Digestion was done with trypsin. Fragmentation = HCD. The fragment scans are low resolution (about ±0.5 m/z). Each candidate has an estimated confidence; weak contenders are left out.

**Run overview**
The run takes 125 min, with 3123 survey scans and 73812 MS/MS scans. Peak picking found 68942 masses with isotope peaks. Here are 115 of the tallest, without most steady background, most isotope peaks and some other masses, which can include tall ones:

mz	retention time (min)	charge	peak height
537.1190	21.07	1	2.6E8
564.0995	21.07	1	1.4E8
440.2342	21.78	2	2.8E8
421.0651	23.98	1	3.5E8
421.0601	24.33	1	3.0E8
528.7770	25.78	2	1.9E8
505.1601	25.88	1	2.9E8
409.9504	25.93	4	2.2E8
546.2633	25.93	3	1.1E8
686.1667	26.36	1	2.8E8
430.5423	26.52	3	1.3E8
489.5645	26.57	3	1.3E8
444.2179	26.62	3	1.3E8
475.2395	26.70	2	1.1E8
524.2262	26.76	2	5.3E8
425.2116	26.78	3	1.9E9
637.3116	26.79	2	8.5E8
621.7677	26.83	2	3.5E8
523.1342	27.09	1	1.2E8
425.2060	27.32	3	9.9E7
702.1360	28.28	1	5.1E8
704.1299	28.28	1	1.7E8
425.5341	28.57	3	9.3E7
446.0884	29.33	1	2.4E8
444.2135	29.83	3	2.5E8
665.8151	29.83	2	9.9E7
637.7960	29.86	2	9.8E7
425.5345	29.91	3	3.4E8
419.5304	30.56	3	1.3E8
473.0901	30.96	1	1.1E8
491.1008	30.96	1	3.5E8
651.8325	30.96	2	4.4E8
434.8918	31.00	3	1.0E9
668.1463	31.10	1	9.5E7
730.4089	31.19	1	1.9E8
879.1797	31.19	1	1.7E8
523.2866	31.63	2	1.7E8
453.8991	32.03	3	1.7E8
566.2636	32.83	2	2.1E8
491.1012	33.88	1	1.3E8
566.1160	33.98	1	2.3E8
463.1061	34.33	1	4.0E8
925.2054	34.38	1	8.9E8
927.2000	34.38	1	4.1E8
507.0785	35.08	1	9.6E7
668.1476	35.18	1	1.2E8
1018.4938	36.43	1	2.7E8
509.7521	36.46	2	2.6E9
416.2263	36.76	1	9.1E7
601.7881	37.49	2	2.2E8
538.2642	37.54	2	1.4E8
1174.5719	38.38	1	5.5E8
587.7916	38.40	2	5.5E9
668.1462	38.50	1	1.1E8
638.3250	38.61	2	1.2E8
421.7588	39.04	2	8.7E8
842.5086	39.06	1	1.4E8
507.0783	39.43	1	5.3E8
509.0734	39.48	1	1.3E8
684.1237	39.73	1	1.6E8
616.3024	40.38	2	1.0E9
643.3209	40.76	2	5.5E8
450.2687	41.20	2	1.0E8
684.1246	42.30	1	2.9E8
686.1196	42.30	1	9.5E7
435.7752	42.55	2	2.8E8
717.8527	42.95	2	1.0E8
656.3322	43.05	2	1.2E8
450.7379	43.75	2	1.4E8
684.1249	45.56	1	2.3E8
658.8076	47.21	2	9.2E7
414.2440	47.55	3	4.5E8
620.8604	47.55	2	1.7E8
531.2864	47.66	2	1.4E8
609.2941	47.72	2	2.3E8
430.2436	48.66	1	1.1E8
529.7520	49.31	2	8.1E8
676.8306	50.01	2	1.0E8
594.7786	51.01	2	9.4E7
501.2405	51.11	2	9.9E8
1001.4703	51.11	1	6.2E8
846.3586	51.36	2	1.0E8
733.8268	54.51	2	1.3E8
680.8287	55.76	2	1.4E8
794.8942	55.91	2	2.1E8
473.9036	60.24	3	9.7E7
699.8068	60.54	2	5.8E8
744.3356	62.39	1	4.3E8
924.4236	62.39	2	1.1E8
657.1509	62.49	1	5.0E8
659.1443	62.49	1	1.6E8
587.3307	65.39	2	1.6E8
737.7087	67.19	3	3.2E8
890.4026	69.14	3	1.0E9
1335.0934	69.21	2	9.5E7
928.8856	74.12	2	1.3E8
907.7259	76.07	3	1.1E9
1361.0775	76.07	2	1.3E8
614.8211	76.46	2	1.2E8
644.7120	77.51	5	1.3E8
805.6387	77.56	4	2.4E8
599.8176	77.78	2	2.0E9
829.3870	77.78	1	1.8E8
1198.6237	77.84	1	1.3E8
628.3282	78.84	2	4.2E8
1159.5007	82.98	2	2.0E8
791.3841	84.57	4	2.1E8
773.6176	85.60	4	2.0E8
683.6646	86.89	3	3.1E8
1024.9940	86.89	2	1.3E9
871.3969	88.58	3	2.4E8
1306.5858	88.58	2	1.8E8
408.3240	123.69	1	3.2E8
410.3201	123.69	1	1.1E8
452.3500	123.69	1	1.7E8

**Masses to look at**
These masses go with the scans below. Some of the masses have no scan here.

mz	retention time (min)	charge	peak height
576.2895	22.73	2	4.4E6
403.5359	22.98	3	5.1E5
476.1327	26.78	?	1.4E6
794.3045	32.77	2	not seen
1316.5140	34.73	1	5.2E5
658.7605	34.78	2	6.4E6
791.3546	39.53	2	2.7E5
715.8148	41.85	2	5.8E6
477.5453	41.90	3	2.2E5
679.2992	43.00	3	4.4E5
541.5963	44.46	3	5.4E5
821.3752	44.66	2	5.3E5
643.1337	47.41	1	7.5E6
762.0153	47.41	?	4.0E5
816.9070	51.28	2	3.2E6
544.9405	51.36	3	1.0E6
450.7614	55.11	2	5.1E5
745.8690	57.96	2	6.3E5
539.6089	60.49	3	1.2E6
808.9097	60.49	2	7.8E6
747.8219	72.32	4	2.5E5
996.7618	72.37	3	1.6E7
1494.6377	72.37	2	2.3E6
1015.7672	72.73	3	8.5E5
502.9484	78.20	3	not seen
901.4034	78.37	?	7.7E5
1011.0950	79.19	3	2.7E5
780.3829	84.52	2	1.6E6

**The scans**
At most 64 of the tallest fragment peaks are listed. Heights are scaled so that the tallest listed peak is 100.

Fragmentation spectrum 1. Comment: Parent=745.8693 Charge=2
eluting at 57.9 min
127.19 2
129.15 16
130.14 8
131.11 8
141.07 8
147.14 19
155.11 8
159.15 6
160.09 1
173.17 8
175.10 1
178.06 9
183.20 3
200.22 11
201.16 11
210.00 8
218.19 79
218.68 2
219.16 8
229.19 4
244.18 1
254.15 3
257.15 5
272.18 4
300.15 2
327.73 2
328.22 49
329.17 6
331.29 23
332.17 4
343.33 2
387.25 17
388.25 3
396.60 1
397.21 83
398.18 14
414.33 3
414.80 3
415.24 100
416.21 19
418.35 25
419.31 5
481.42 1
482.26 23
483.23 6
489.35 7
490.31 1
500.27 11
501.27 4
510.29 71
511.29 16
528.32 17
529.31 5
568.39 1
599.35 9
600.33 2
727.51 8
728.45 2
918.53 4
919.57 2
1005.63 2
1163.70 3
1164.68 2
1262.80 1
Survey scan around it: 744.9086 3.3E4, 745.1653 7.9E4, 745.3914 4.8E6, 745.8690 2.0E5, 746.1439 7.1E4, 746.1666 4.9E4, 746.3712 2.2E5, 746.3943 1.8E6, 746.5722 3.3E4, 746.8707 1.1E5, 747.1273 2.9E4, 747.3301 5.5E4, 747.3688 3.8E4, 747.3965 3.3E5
Putative IDs:
- EVVGTSPGPVFMDR (90%)
Peak identities:
y1 175.10
a2 201.16
b2 229.19
y2-H2O 272.18
a3 300.15
b3 328.22
b8 727.51
b8 isotope 728.45
y8 918.53
y8 isotope 919.57
y11 1163.70
y11 isotope 1164.68

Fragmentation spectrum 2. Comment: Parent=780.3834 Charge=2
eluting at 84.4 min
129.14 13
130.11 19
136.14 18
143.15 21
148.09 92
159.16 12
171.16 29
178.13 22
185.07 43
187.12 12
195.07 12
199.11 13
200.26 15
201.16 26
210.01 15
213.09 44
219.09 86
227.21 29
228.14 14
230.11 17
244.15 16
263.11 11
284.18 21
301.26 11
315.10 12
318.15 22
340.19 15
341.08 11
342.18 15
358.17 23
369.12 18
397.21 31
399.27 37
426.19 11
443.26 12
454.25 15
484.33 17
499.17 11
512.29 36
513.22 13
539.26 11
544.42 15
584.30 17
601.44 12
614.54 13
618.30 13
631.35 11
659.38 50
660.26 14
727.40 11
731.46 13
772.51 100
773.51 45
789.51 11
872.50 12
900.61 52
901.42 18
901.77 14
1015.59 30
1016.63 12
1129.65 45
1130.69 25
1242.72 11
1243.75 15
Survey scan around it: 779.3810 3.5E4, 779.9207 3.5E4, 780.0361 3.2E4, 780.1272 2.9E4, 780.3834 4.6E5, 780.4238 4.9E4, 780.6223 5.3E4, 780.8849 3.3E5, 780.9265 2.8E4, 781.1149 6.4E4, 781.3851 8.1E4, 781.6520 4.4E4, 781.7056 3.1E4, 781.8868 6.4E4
Putative IDs:
- DPEGLFLQDNIVAE (99%)
Peak identities:
y1-H2O 130.11
y1 148.09
a2 185.07
b2-H2O 195.07
y2-H2O 201.16
b2 213.09
y2 219.09
y3 318.15
b3 342.18
b4 399.27
a5 484.33
b5 512.29
b5 isotope 513.22
a6 631.35
b6 659.38
b7 772.51
b7 isotope 773.51
b8 900.61
b9 1015.59
b9 isotope 1016.63
b10 1129.65
b10 isotope 1130.69
b11 1242.72

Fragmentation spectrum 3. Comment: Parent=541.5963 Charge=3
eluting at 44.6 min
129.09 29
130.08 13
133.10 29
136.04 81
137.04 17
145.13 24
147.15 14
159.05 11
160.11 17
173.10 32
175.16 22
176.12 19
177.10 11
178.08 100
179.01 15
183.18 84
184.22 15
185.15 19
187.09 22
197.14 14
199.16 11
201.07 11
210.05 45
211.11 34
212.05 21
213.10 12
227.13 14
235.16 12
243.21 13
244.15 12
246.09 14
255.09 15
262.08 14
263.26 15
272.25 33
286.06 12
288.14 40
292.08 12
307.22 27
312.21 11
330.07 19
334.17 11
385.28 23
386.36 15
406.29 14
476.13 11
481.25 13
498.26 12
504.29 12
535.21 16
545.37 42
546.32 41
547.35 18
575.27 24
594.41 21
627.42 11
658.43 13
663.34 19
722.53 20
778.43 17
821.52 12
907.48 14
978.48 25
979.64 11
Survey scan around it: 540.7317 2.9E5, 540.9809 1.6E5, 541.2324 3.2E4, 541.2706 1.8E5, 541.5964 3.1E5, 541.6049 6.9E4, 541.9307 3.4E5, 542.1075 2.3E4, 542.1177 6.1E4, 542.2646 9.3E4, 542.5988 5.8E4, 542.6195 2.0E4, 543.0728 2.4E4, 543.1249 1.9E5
Putative IDs:
- PLTADFAEDKEVC[+57.0215]K (99%)
Peak identities:
y1-H2O 129.09
y1 147.15
a2 183.18
y2 307.22
b3 312.21
y3 406.29
b5 498.26
y4 535.21
b6-H2O 627.42
y5 663.34
y6 778.43
y7 907.48
y8 978.48
y8 isotope 979.64

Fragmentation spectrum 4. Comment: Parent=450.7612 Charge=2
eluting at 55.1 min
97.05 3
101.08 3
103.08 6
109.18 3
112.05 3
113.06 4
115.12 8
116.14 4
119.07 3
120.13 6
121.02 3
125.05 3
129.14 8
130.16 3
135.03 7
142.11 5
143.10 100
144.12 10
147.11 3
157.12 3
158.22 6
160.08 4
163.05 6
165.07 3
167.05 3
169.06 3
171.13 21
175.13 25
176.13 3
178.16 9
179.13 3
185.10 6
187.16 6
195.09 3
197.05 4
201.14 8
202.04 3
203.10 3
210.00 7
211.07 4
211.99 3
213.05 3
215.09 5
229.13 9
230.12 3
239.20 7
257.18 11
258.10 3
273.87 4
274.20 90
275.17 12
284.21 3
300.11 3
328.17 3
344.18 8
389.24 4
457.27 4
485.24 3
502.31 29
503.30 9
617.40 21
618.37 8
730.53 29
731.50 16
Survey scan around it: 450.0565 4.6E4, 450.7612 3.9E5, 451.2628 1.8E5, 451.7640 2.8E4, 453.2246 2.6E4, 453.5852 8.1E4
Putative IDs:
- AVLDLDVR (99%)
Peak identities:
a2 143.10
y1-H2O 157.12
b2 171.13
y1 175.13
y2-NH3 257.18
y2 274.20
b3 284.21
y3 389.24
y4-NH3 485.24
y4 502.31
y4 isotope 503.30
y5 617.40
y5 isotope 618.37
y6 730.53
y6 isotope 731.50

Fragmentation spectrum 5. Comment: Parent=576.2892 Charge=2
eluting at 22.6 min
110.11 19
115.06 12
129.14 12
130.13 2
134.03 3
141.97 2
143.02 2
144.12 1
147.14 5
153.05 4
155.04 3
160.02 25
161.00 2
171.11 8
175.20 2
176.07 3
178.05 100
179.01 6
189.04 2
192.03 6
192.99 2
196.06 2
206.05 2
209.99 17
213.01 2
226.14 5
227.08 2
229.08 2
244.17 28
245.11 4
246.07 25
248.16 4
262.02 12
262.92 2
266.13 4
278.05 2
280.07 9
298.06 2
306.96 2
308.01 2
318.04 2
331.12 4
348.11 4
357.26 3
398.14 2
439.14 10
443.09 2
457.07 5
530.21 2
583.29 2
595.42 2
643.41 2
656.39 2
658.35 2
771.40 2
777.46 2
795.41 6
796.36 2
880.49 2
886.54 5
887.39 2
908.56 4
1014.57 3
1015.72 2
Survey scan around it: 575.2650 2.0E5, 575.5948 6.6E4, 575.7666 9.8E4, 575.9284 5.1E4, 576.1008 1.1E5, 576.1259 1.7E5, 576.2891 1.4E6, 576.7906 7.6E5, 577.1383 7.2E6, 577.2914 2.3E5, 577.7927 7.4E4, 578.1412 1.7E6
Putative IDs:
- HKDDSPDLPK (99%)
Peak identities:
y1-H2O 129.14
y1 147.14
y2-H2O 226.14
y2 244.17
b2-H2O 248.16
b2 266.13
y3 357.26
b5 583.29
b7 795.41
b7 isotope 796.36
a8 880.49
y8 886.54
y8 isotope 887.39
b8 908.56
y9 1014.57
y9 isotope 1015.72

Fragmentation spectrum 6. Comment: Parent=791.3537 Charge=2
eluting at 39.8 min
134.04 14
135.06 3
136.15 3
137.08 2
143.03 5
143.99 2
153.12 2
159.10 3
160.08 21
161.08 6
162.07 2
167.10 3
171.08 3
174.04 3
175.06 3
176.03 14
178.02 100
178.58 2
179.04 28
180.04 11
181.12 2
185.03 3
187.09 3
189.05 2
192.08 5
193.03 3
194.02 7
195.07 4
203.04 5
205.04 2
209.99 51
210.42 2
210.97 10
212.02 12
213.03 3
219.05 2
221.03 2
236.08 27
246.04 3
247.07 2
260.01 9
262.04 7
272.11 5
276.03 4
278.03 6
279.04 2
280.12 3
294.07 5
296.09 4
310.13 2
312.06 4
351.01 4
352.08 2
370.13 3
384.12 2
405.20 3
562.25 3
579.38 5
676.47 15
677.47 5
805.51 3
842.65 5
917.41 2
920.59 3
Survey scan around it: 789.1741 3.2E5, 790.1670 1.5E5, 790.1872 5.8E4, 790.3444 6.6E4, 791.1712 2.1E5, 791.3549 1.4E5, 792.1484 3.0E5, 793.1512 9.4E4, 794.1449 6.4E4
Putative IDs:
- AASDSDDDEPPPLPR (85%)
Peak identities:
b2 143.03
b3-H2O 212.02
y2 272.11
y5 579.38
y6 676.47
y6 isotope 677.47
y7 805.51
y8 920.59

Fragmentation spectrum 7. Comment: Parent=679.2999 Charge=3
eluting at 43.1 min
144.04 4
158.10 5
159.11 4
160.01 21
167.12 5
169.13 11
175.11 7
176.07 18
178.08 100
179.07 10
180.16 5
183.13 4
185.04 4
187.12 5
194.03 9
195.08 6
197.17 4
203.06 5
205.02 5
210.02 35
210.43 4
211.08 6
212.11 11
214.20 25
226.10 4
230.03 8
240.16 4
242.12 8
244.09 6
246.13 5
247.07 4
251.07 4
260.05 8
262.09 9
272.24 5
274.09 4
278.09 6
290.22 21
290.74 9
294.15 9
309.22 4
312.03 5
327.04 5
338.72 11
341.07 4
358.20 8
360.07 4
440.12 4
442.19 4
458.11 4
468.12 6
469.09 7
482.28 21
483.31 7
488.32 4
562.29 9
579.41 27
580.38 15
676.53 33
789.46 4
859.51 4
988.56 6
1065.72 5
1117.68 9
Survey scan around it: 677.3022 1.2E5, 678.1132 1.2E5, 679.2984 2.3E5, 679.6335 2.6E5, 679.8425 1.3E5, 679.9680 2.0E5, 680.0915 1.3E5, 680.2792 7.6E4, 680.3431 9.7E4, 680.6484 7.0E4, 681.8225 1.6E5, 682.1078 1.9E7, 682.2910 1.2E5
Putative IDs:
- [+57.0215]-GDQPAASDSDDDEPPPLPR (35%)
Peak identities:
y1-NH3 158.10
y1 175.11
b2-H2O 212.11
b2 230.03
y4^2+ 242.12
y2 272.24
y5^2+ 290.22
y6^2+ 338.72
b3-NH3 341.07
b3 358.20
y4 482.28
y4 isotope 483.31
y5-NH3 562.29
y5 579.41
y6 676.53

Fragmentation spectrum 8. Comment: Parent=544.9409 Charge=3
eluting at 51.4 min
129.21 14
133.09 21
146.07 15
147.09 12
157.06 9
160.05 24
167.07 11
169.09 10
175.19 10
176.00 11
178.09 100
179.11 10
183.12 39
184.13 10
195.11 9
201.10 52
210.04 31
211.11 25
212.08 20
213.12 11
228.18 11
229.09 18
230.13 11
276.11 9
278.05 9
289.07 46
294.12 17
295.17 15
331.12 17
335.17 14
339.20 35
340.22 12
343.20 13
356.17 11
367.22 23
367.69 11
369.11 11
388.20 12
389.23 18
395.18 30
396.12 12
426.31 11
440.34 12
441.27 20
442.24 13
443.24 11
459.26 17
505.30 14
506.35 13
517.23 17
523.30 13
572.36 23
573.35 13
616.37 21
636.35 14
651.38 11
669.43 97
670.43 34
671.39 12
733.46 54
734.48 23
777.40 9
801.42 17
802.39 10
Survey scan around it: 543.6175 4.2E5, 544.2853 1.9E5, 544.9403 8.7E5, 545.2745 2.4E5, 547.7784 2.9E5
Putative IDs:
- DLC[+57.0215]QVQGVPLQTM[+15.9949]K (99%)
Peak identities:
a2 201.10
b2 229.09
y2 294.12
b3 389.23
y3 395.18
y4-H2O 505.30
b4 517.23
y4 523.30
b5 616.37
y5 636.35
y6 733.46
y6 isotope 734.48
b7 801.42
b7 isotope 802.39

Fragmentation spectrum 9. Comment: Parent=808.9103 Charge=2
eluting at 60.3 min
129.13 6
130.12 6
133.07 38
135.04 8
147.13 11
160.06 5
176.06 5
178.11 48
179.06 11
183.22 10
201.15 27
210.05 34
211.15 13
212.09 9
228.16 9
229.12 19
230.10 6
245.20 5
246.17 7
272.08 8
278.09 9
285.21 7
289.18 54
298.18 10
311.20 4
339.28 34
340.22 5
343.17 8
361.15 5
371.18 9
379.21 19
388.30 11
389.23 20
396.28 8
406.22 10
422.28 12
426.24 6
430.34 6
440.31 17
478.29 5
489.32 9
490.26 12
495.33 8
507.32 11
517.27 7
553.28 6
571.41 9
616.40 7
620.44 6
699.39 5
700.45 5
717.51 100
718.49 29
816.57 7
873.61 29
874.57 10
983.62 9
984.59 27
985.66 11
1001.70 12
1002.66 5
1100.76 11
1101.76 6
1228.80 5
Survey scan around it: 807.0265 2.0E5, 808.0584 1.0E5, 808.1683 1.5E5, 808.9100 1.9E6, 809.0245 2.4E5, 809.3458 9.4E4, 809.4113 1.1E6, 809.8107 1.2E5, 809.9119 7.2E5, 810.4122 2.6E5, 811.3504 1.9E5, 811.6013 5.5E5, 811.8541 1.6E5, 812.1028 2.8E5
Compared with scan 8, the neutral mass is about 15.99 Da lighter. Recurring here: scan 8's b2, b3, b4 and b5. Moved by the same mass: scan 8's y2 to 278.09, y3 to 379.21, y4 to 507.32, y5 to 620.44, y6 to 717.51.
Putative IDs:
- DLC[+57.0215]QVQGVPLQTMK (99%)
Peak identities:
y1-H2O 129.13
y1 147.13
a2 201.15
b2 229.12
y2 278.09
b3-H2O 371.18
y3 379.21
b3 389.23
a4 or y4-H2O 489.32
y4-NH3 490.26
y4 507.32
b4 517.27
b5 616.40
y5 620.44
y6-H2O 699.39
y6 717.51
y6 isotope 718.49
y7 816.57
y8 873.61
y8 isotope 874.57
y9-H2O 983.62
y9-NH3 984.59
y9-NH3 isotope 985.66
y9 1001.70
y9 isotope 1002.66
y10 1100.76
y10 isotope 1101.76
y11 1228.80

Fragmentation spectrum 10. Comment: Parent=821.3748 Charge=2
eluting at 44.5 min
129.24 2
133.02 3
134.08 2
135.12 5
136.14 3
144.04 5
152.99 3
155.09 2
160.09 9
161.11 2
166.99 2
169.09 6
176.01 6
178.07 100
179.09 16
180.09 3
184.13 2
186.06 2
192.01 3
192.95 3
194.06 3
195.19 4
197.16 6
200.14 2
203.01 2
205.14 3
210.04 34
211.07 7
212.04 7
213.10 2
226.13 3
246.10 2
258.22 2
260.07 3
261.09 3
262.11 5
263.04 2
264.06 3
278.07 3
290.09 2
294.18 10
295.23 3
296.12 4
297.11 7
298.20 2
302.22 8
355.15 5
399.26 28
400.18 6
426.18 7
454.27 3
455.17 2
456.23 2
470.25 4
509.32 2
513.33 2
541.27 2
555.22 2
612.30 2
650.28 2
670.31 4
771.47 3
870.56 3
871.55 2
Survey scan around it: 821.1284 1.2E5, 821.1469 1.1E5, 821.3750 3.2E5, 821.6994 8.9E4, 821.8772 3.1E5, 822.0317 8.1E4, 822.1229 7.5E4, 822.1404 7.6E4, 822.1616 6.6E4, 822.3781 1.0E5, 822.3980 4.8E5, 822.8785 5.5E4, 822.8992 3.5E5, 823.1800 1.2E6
Putative IDs:
- VTDPQEAEC[+57.0215]VNPPVS (90%)
Peak identities:
y2 205.14
y3 302.22
y4 399.26
y4 isotope 400.18
b5 541.27
y6 612.30
b6 670.31

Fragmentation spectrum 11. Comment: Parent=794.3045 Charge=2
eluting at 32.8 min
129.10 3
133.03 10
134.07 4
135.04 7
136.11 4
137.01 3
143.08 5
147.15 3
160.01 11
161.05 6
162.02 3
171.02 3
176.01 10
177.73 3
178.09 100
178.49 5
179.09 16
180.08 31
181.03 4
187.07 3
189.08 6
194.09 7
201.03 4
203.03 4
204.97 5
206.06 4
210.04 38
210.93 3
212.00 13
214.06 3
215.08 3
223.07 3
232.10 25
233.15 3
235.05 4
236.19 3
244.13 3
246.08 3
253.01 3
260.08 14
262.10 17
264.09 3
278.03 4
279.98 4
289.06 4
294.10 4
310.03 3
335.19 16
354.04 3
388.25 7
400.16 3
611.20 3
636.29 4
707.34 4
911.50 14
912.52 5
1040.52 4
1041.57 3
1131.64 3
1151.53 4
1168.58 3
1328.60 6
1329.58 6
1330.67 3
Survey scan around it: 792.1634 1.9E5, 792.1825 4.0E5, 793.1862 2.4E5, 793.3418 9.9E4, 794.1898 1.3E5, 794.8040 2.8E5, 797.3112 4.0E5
Putative IDs:
- C[+57.0215]VC[+57.0215]QEGFAGEDC[+57.0215]R (99%)
Peak identities:
a1 133.03
a2 232.10
b2 260.08
y2 335.19
y5 636.29
y6 707.34
y8 911.50
y8 isotope 912.52
y9 1040.52
y9 isotope 1041.57
y10-NH3 1151.53
y10 1168.58
y11 1328.60
y11 isotope 1329.58

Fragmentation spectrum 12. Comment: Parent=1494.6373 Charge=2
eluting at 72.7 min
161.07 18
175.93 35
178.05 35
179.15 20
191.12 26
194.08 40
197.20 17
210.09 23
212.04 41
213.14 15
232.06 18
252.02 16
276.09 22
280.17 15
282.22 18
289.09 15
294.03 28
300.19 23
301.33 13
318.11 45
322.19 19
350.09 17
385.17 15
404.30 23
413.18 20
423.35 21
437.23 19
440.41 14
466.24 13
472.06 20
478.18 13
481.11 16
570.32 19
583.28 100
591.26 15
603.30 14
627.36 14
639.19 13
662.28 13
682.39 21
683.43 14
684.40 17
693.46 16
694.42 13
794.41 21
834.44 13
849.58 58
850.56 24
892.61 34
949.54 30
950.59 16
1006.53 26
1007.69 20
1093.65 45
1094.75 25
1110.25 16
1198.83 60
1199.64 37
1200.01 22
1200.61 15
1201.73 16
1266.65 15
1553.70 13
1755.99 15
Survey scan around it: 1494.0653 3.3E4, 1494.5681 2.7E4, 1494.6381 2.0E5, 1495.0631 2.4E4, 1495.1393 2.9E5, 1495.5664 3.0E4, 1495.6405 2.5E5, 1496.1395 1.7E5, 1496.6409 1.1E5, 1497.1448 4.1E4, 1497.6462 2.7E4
Putative IDs:
- STELC[+57.0215]AGDLAGGTDSC[+57.0215]QGDSGGPLVC[+57.0215]FEK (99%)
Peak identities:
a2 161.07
y2 276.09
b3-H2O 300.19
b3 318.11
b4-H2O 413.18
y3 423.35
y4 583.28
b5 591.26
b6 662.28
y5 682.39
b8 834.44
y7 892.61
y8 949.54
y8 isotope 950.59
y9 1006.53
y9 isotope 1007.69
y10 1093.65
y10 isotope 1094.75
y14 1553.70
y16 1755.99

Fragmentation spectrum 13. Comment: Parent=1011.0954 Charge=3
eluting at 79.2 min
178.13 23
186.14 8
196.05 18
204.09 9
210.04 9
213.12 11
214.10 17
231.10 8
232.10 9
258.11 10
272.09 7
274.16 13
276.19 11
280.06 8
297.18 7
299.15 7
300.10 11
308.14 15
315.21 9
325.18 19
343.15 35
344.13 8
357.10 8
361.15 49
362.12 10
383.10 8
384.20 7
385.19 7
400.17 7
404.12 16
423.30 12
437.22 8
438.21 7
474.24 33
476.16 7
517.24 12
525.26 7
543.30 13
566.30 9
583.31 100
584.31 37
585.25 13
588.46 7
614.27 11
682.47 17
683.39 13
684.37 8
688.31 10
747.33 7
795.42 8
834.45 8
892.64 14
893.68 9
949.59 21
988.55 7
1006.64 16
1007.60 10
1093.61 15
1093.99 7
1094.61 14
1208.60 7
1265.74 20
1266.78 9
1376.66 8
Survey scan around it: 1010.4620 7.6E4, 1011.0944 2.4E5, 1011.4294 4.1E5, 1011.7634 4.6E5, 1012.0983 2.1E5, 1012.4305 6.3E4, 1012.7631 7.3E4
Relative to scan 12, the neutral mass is about 43.00 Da heavier. The peaks in common include that scan's y2, y3, y4, y5, y7, y8, y9 and y10. Moved by the same mass: that scan's b3 to 361.15.
Putative IDs:
- [+43.0058]-STELC[+57.0215]AGDLAGGTDSC[+57.0215]QGDSGGPLVC[+57.0215]FEK (90%)
Peak identities:
a2 204.09
b2-H2O 214.10
b2 232.10
y2 276.19
b3-H2O 343.15
b3 361.15
b3 isotope 362.12
y3 423.30
b4 474.24
y4-NH3 566.30
y4 583.31
y4 isotope 584.31
b12^2+ 588.46
y5 682.47
y6 795.42
y7 892.64
y7 isotope 893.68
y8 949.59
y9-H2O 988.55
y9 1006.64
y9 isotope 1007.60
y10 1093.61
y11 1208.60
y12 1265.74
y12 isotope 1266.78
y13-NH3 1376.66

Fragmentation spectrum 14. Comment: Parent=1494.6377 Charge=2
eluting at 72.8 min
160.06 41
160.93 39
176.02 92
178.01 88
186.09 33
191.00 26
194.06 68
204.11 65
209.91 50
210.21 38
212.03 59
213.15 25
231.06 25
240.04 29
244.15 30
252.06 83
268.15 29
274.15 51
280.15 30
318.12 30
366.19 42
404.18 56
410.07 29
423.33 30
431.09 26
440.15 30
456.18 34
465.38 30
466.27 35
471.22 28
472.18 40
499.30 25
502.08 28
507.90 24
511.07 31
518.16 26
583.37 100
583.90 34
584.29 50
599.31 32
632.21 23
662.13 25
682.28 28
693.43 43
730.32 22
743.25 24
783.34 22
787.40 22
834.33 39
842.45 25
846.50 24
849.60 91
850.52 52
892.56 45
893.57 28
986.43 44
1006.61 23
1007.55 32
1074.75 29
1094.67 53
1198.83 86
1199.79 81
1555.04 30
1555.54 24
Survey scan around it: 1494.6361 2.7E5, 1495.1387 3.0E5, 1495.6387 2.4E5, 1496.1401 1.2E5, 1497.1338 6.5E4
Same precursor as scan 12 and at about the same time. Recurring here: that scan's b3, b6, b8, y3, y4, y5, y7 and y9.
Putative IDs:
- STELC[+57.0215]AGDLAGGTDSC[+57.0215]QGDSGGPLVC[+57.0215]FEK (90%)
Peak identities:
b3 318.12
y3 423.33
b4 431.09
y4 583.37
b6 662.13
y5 682.28
b8 834.33
y7 892.56
y7 isotope 893.57
y9 1006.61

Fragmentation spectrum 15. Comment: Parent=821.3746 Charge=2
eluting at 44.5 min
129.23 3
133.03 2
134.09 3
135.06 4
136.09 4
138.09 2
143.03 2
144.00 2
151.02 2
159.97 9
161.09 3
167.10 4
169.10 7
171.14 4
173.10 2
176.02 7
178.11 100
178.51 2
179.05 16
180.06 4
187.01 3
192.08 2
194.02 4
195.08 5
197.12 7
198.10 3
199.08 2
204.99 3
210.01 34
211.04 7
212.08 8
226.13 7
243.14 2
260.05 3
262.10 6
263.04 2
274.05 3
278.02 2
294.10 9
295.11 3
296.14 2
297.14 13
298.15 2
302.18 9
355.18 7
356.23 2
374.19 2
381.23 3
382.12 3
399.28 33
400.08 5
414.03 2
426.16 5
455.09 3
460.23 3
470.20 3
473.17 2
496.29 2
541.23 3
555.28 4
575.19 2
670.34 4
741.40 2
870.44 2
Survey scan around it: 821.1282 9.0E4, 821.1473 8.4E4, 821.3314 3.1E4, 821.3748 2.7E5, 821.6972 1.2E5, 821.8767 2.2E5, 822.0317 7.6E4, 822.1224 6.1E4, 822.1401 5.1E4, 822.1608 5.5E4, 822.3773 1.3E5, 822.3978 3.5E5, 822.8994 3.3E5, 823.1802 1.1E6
Same precursor as scan 10 and at about the same time. Recurring here: that scan's b5, b6, y3 and y4.
Putative IDs:
- VTDPQEAEC[+57.0215]VNPPVS (90%)
Peak identities:
a2 173.10
y3 302.18
y4-H2O 381.23
y4 399.28
y4 isotope 400.08
y5-NH3 496.29
b5 541.23
b6 670.34
b7 741.40
b8 870.44

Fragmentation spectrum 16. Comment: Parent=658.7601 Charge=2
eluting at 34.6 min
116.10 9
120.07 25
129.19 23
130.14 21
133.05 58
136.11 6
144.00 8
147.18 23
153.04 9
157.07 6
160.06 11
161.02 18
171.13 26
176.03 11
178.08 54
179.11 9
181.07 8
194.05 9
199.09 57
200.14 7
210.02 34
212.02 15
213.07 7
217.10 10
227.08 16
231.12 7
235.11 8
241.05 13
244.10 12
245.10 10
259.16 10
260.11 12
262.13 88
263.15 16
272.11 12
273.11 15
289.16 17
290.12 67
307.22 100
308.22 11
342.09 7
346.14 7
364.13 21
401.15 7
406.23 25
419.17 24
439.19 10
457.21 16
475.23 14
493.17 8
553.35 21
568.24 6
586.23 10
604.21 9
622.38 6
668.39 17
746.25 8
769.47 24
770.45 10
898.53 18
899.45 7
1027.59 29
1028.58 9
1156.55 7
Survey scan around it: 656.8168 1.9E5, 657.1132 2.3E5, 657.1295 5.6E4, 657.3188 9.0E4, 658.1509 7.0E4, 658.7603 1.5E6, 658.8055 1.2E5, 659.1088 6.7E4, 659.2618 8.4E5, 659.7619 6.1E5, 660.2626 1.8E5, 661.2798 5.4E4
Putative IDs:
- C[+57.0215]EEETDFVC[+57.0215]K (99%)
Peak identities:
imm(F) 120.07
y1-H2O 129.19
a1 133.05
y1 147.18
a2 262.13
b2-H2O 272.11
y2-H2O 289.16
b2 290.12
y2 307.22
b3-H2O 401.15
y3 406.23
b3 419.17
y4 553.35
y5 668.39
b6-H2O 746.25
y6 769.47
y6 isotope 770.45
y7 898.53
y7 isotope 899.45
y8 1027.59
y8 isotope 1028.58
y9 1156.55

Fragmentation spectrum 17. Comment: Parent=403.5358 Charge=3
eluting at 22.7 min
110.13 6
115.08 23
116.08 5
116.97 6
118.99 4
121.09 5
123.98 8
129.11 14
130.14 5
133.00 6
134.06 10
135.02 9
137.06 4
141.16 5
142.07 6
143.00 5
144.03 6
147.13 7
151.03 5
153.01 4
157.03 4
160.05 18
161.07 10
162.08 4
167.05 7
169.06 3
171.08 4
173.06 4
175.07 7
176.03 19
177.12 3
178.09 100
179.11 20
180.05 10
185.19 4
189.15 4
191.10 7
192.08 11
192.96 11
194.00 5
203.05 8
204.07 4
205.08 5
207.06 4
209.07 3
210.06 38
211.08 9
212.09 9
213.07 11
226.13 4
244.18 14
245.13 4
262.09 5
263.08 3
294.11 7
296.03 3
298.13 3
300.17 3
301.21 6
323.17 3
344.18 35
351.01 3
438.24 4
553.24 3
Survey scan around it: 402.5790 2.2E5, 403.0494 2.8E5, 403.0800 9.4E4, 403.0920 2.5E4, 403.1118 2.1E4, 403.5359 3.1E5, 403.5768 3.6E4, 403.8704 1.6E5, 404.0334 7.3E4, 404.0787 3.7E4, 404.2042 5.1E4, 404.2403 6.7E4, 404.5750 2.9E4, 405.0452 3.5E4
Putative IDs:
- [+57.0215]-HKDDSPDLPK (30%)
- H[+57.0215]KDDSPDLPK (10%)
The site of the modification is ambiguous.
Peak identities, taking the likeliest candidate:
imm(H) 110.13
y1-H2O 129.11
y1 147.13
y2 244.18
b2 323.17
b3 438.24
b4 553.24

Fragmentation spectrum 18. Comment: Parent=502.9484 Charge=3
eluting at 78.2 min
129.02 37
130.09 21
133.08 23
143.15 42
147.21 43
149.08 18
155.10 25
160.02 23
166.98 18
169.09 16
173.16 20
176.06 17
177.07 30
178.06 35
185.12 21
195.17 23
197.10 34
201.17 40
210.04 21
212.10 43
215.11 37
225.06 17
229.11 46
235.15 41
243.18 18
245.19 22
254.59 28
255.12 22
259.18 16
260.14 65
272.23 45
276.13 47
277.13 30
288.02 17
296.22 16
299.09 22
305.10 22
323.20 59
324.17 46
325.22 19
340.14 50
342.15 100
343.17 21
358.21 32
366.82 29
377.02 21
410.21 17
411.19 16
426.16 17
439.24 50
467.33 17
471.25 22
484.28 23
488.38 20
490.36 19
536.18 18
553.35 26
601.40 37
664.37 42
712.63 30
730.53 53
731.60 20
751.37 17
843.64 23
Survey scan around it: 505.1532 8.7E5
Putative IDs:
- GFHPPQIEIDLLK (95%)
Peak identities:
y1 147.21
a2 177.07
y2-NH3 243.18
y2 260.14
b3 342.15
b4 439.24
y12^3+ 484.28
y4 488.38
y5 601.40
b6 664.37
y6 730.53
y6 isotope 731.60
y7 843.64

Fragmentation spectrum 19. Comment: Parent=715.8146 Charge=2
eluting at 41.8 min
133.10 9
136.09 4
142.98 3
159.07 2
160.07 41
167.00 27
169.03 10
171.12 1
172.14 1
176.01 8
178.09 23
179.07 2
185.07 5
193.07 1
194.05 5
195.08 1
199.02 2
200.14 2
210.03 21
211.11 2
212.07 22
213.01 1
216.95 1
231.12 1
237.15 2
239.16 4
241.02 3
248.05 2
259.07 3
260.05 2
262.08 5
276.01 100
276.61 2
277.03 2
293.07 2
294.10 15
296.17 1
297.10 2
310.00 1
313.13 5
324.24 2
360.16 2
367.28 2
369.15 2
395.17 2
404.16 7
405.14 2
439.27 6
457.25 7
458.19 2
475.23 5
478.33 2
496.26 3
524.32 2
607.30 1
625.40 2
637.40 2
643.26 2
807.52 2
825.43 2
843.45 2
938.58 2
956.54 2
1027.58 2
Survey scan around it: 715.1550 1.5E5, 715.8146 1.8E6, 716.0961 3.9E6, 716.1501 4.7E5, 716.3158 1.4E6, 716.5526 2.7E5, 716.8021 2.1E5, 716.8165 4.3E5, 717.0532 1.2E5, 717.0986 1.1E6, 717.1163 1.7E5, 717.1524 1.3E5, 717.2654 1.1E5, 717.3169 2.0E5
Putative IDs:
- DC[+57.0215]QALEASVHTEA (99%)
Peak identities:
a2 248.05
b2 276.01
b3 404.16
b3 isotope 405.14
y4-H2O 439.27
b4 475.23
y6-H2O 625.40
y8-H2O 825.43
y8 843.45

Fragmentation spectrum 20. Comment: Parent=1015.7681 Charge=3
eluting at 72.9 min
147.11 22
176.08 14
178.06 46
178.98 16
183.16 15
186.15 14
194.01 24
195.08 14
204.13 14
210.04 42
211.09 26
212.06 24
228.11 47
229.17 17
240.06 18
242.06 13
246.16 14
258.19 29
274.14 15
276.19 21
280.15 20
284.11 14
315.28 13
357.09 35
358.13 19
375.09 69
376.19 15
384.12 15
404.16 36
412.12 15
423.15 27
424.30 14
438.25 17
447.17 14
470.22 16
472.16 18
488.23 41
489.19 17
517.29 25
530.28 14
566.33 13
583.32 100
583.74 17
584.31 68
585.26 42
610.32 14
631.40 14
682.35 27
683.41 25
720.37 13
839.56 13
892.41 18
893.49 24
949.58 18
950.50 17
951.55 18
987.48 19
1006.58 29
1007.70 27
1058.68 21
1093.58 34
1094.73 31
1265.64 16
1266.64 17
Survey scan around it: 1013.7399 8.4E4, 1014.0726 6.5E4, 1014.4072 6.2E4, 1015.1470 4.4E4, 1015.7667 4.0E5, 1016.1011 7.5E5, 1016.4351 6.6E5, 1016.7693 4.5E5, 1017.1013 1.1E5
Putative IDs:
- [+57.0215]-STELC[+57.0215]AGDLAGGTDSC[+57.0215]QGDSGGPLVC[+57.0215]FEK (35%)
Peak identities:
y1 147.11
b2-H2O 228.11
b2 246.16
y2-H2O 258.19
y2 276.19
b3-H2O 357.09
b3 375.09
b3 isotope 376.19
y3 423.15
b4-H2O 470.22
b4 488.23
b4 isotope 489.19
y4 583.32
y5 682.35
y7 892.41
y8 949.58
y9 1006.58
y10 1093.58
y12 1265.64

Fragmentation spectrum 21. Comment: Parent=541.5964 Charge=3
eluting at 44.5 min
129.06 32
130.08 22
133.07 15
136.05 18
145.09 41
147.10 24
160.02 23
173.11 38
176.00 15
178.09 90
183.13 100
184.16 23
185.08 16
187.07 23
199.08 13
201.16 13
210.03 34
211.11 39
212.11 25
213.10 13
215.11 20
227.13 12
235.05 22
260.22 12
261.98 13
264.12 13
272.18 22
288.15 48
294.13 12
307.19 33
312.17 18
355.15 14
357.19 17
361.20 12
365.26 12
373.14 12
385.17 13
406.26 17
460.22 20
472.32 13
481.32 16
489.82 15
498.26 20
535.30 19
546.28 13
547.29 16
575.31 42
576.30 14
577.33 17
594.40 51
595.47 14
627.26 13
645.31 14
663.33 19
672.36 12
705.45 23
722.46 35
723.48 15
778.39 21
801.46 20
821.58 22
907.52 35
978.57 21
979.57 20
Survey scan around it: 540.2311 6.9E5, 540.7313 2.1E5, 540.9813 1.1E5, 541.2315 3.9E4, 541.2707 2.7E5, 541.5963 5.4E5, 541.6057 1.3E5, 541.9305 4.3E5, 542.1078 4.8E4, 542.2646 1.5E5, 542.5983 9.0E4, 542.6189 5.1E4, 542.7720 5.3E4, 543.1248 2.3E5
Same precursor as scan 3 and at about the same time. Recurring here: scan 3's y1, y2, y3, y4, y5, y6, y7 and y8.
Putative IDs:
- PLTADFAEDKEVC[+57.0215]K (99%)
Peak identities:
y1-H2O 129.06
y1 147.10
a2 183.13
b2 211.11
y2 307.19
b3 312.17
b4-H2O 365.26
y3 406.26
y8^2+ 489.82
b5 498.26
y4 535.30
b6 645.31
y5 663.33
y6 778.39
y7 907.52
y8 978.57

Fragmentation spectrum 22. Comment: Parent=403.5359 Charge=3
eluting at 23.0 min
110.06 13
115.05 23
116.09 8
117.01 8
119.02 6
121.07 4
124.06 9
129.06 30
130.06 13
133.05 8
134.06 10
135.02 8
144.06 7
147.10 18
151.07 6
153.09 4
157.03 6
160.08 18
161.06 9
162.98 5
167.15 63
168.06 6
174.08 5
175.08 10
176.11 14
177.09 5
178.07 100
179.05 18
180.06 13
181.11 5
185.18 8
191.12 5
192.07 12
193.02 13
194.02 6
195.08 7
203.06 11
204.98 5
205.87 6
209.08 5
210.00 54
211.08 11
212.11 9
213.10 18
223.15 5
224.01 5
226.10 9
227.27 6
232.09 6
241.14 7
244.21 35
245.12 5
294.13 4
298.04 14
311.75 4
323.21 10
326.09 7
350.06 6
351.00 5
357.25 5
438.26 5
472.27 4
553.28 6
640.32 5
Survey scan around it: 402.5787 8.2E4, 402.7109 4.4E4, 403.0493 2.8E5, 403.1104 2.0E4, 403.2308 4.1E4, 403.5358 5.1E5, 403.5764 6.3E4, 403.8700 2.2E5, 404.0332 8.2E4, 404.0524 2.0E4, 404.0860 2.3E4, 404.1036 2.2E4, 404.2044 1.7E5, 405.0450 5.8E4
Relative to scan 5, the neutral mass is about 57.02 Da heavier. Recurring here: that scan's y1, y2 and y3. Moved by the same mass: that scan's b2 to 323.21, b5 to 640.32.
Putative IDs:
- [+57.0215]-HKDDSPDLPK (65%)
- H[+57.0215]KDDSPDLPK (20%)
The site of the modification is ambiguous.
Peak identities, taking the likeliest candidate:
imm(H) 110.06
y1-H2O 129.06
y1 147.10
a1 167.15
b1 195.08
y2-H2O 226.10
y2 244.21
b2 323.21
y3 357.25
b3 438.26
y4 472.27
b4 553.28
b5 640.32

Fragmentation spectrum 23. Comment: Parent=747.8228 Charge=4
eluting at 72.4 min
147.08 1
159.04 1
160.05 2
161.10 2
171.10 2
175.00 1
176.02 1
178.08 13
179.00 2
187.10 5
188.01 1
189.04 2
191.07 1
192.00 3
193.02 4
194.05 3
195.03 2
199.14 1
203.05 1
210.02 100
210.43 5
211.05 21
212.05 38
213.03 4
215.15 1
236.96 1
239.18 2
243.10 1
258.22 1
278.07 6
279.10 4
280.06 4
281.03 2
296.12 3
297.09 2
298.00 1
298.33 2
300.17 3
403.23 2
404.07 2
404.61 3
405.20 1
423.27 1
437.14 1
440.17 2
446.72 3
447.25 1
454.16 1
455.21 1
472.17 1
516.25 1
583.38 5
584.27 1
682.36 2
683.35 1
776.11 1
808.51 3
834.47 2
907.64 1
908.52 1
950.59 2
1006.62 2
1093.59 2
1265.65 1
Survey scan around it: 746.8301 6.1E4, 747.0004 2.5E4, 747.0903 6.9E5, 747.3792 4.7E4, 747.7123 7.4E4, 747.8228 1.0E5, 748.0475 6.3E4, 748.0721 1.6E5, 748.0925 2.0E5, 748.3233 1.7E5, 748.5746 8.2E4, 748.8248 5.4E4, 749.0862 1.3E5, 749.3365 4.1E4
Same neutral mass as scan 12, at another charge and at about the same time. Shared peaks include scan 12's y4, y5 and y10.
Putative IDs:
- STELC[+57.0215]AGDLAGGTDSC[+57.0215]QGDSGGPLVC[+57.0215]FEK (90%)
Peak identities:
b2 189.04
y3^2+ 212.05
b3-H2O 300.17
y7^2+ 446.72
y4 583.38
y4 isotope 584.27
y5 682.36
y10 1093.59

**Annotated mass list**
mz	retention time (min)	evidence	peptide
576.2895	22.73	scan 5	HKDDSPDLPK
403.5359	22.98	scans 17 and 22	[+57.0215]-HKDDSPDLPK (site uncertain)
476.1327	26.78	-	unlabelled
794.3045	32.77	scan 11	C[+57.0215]VC[+57.0215]QEGFAGEDC[+57.0215]R
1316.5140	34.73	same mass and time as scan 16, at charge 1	C[+57.0215]EEETDFVC[+57.0215]K
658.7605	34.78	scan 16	C[+57.0215]EEETDFVC[+57.0215]K
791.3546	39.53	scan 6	AASDSDDDEPPPLPR
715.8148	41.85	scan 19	DC[+57.0215]QALEASVHTEA
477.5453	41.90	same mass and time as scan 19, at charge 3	DC[+57.0215]QALEASVHTEA
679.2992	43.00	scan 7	[+57.0215]-GDQPAASDSDDDEPPPLPR (only a guess)
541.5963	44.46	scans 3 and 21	PLTADFAEDKEVC[+57.0215]K
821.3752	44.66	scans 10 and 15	VTDPQEAEC[+57.0215]VNPPVS
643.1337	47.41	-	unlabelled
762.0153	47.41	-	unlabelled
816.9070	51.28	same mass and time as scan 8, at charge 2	DLC[+57.0215]QVQGVPLQTM[+15.9949]K
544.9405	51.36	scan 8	DLC[+57.0215]QVQGVPLQTM[+15.9949]K
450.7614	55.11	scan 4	AVLDLDVR
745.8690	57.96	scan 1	EVVGTSPGPVFMDR
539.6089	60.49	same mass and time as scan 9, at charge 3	DLC[+57.0215]QVQGVPLQTMK
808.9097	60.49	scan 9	DLC[+57.0215]QVQGVPLQTMK
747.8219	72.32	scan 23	STELC[+57.0215]AGDLAGGTDSC[+57.0215]QGDSGGPLVC[+57.0215]FEK
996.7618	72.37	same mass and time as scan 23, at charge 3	STELC[+57.0215]AGDLAGGTDSC[+57.0215]QGDSGGPLVC[+57.0215]FEK
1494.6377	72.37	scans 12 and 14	STELC[+57.0215]AGDLAGGTDSC[+57.0215]QGDSGGPLVC[+57.0215]FEK
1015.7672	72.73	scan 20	[+57.0215]-STELC[+57.0215]AGDLAGGTDSC[+57.0215]QGDSGGPLVC[+57.0215]FEK (only a guess)
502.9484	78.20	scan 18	GFHPPQIEIDLLK
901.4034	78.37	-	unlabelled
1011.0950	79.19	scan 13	[+43.0058]-STELC[+57.0215]AGDLAGGTDSC[+57.0215]QGDSGGPLVC[+57.0215]FEK
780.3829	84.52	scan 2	DPEGLFLQDNIVAE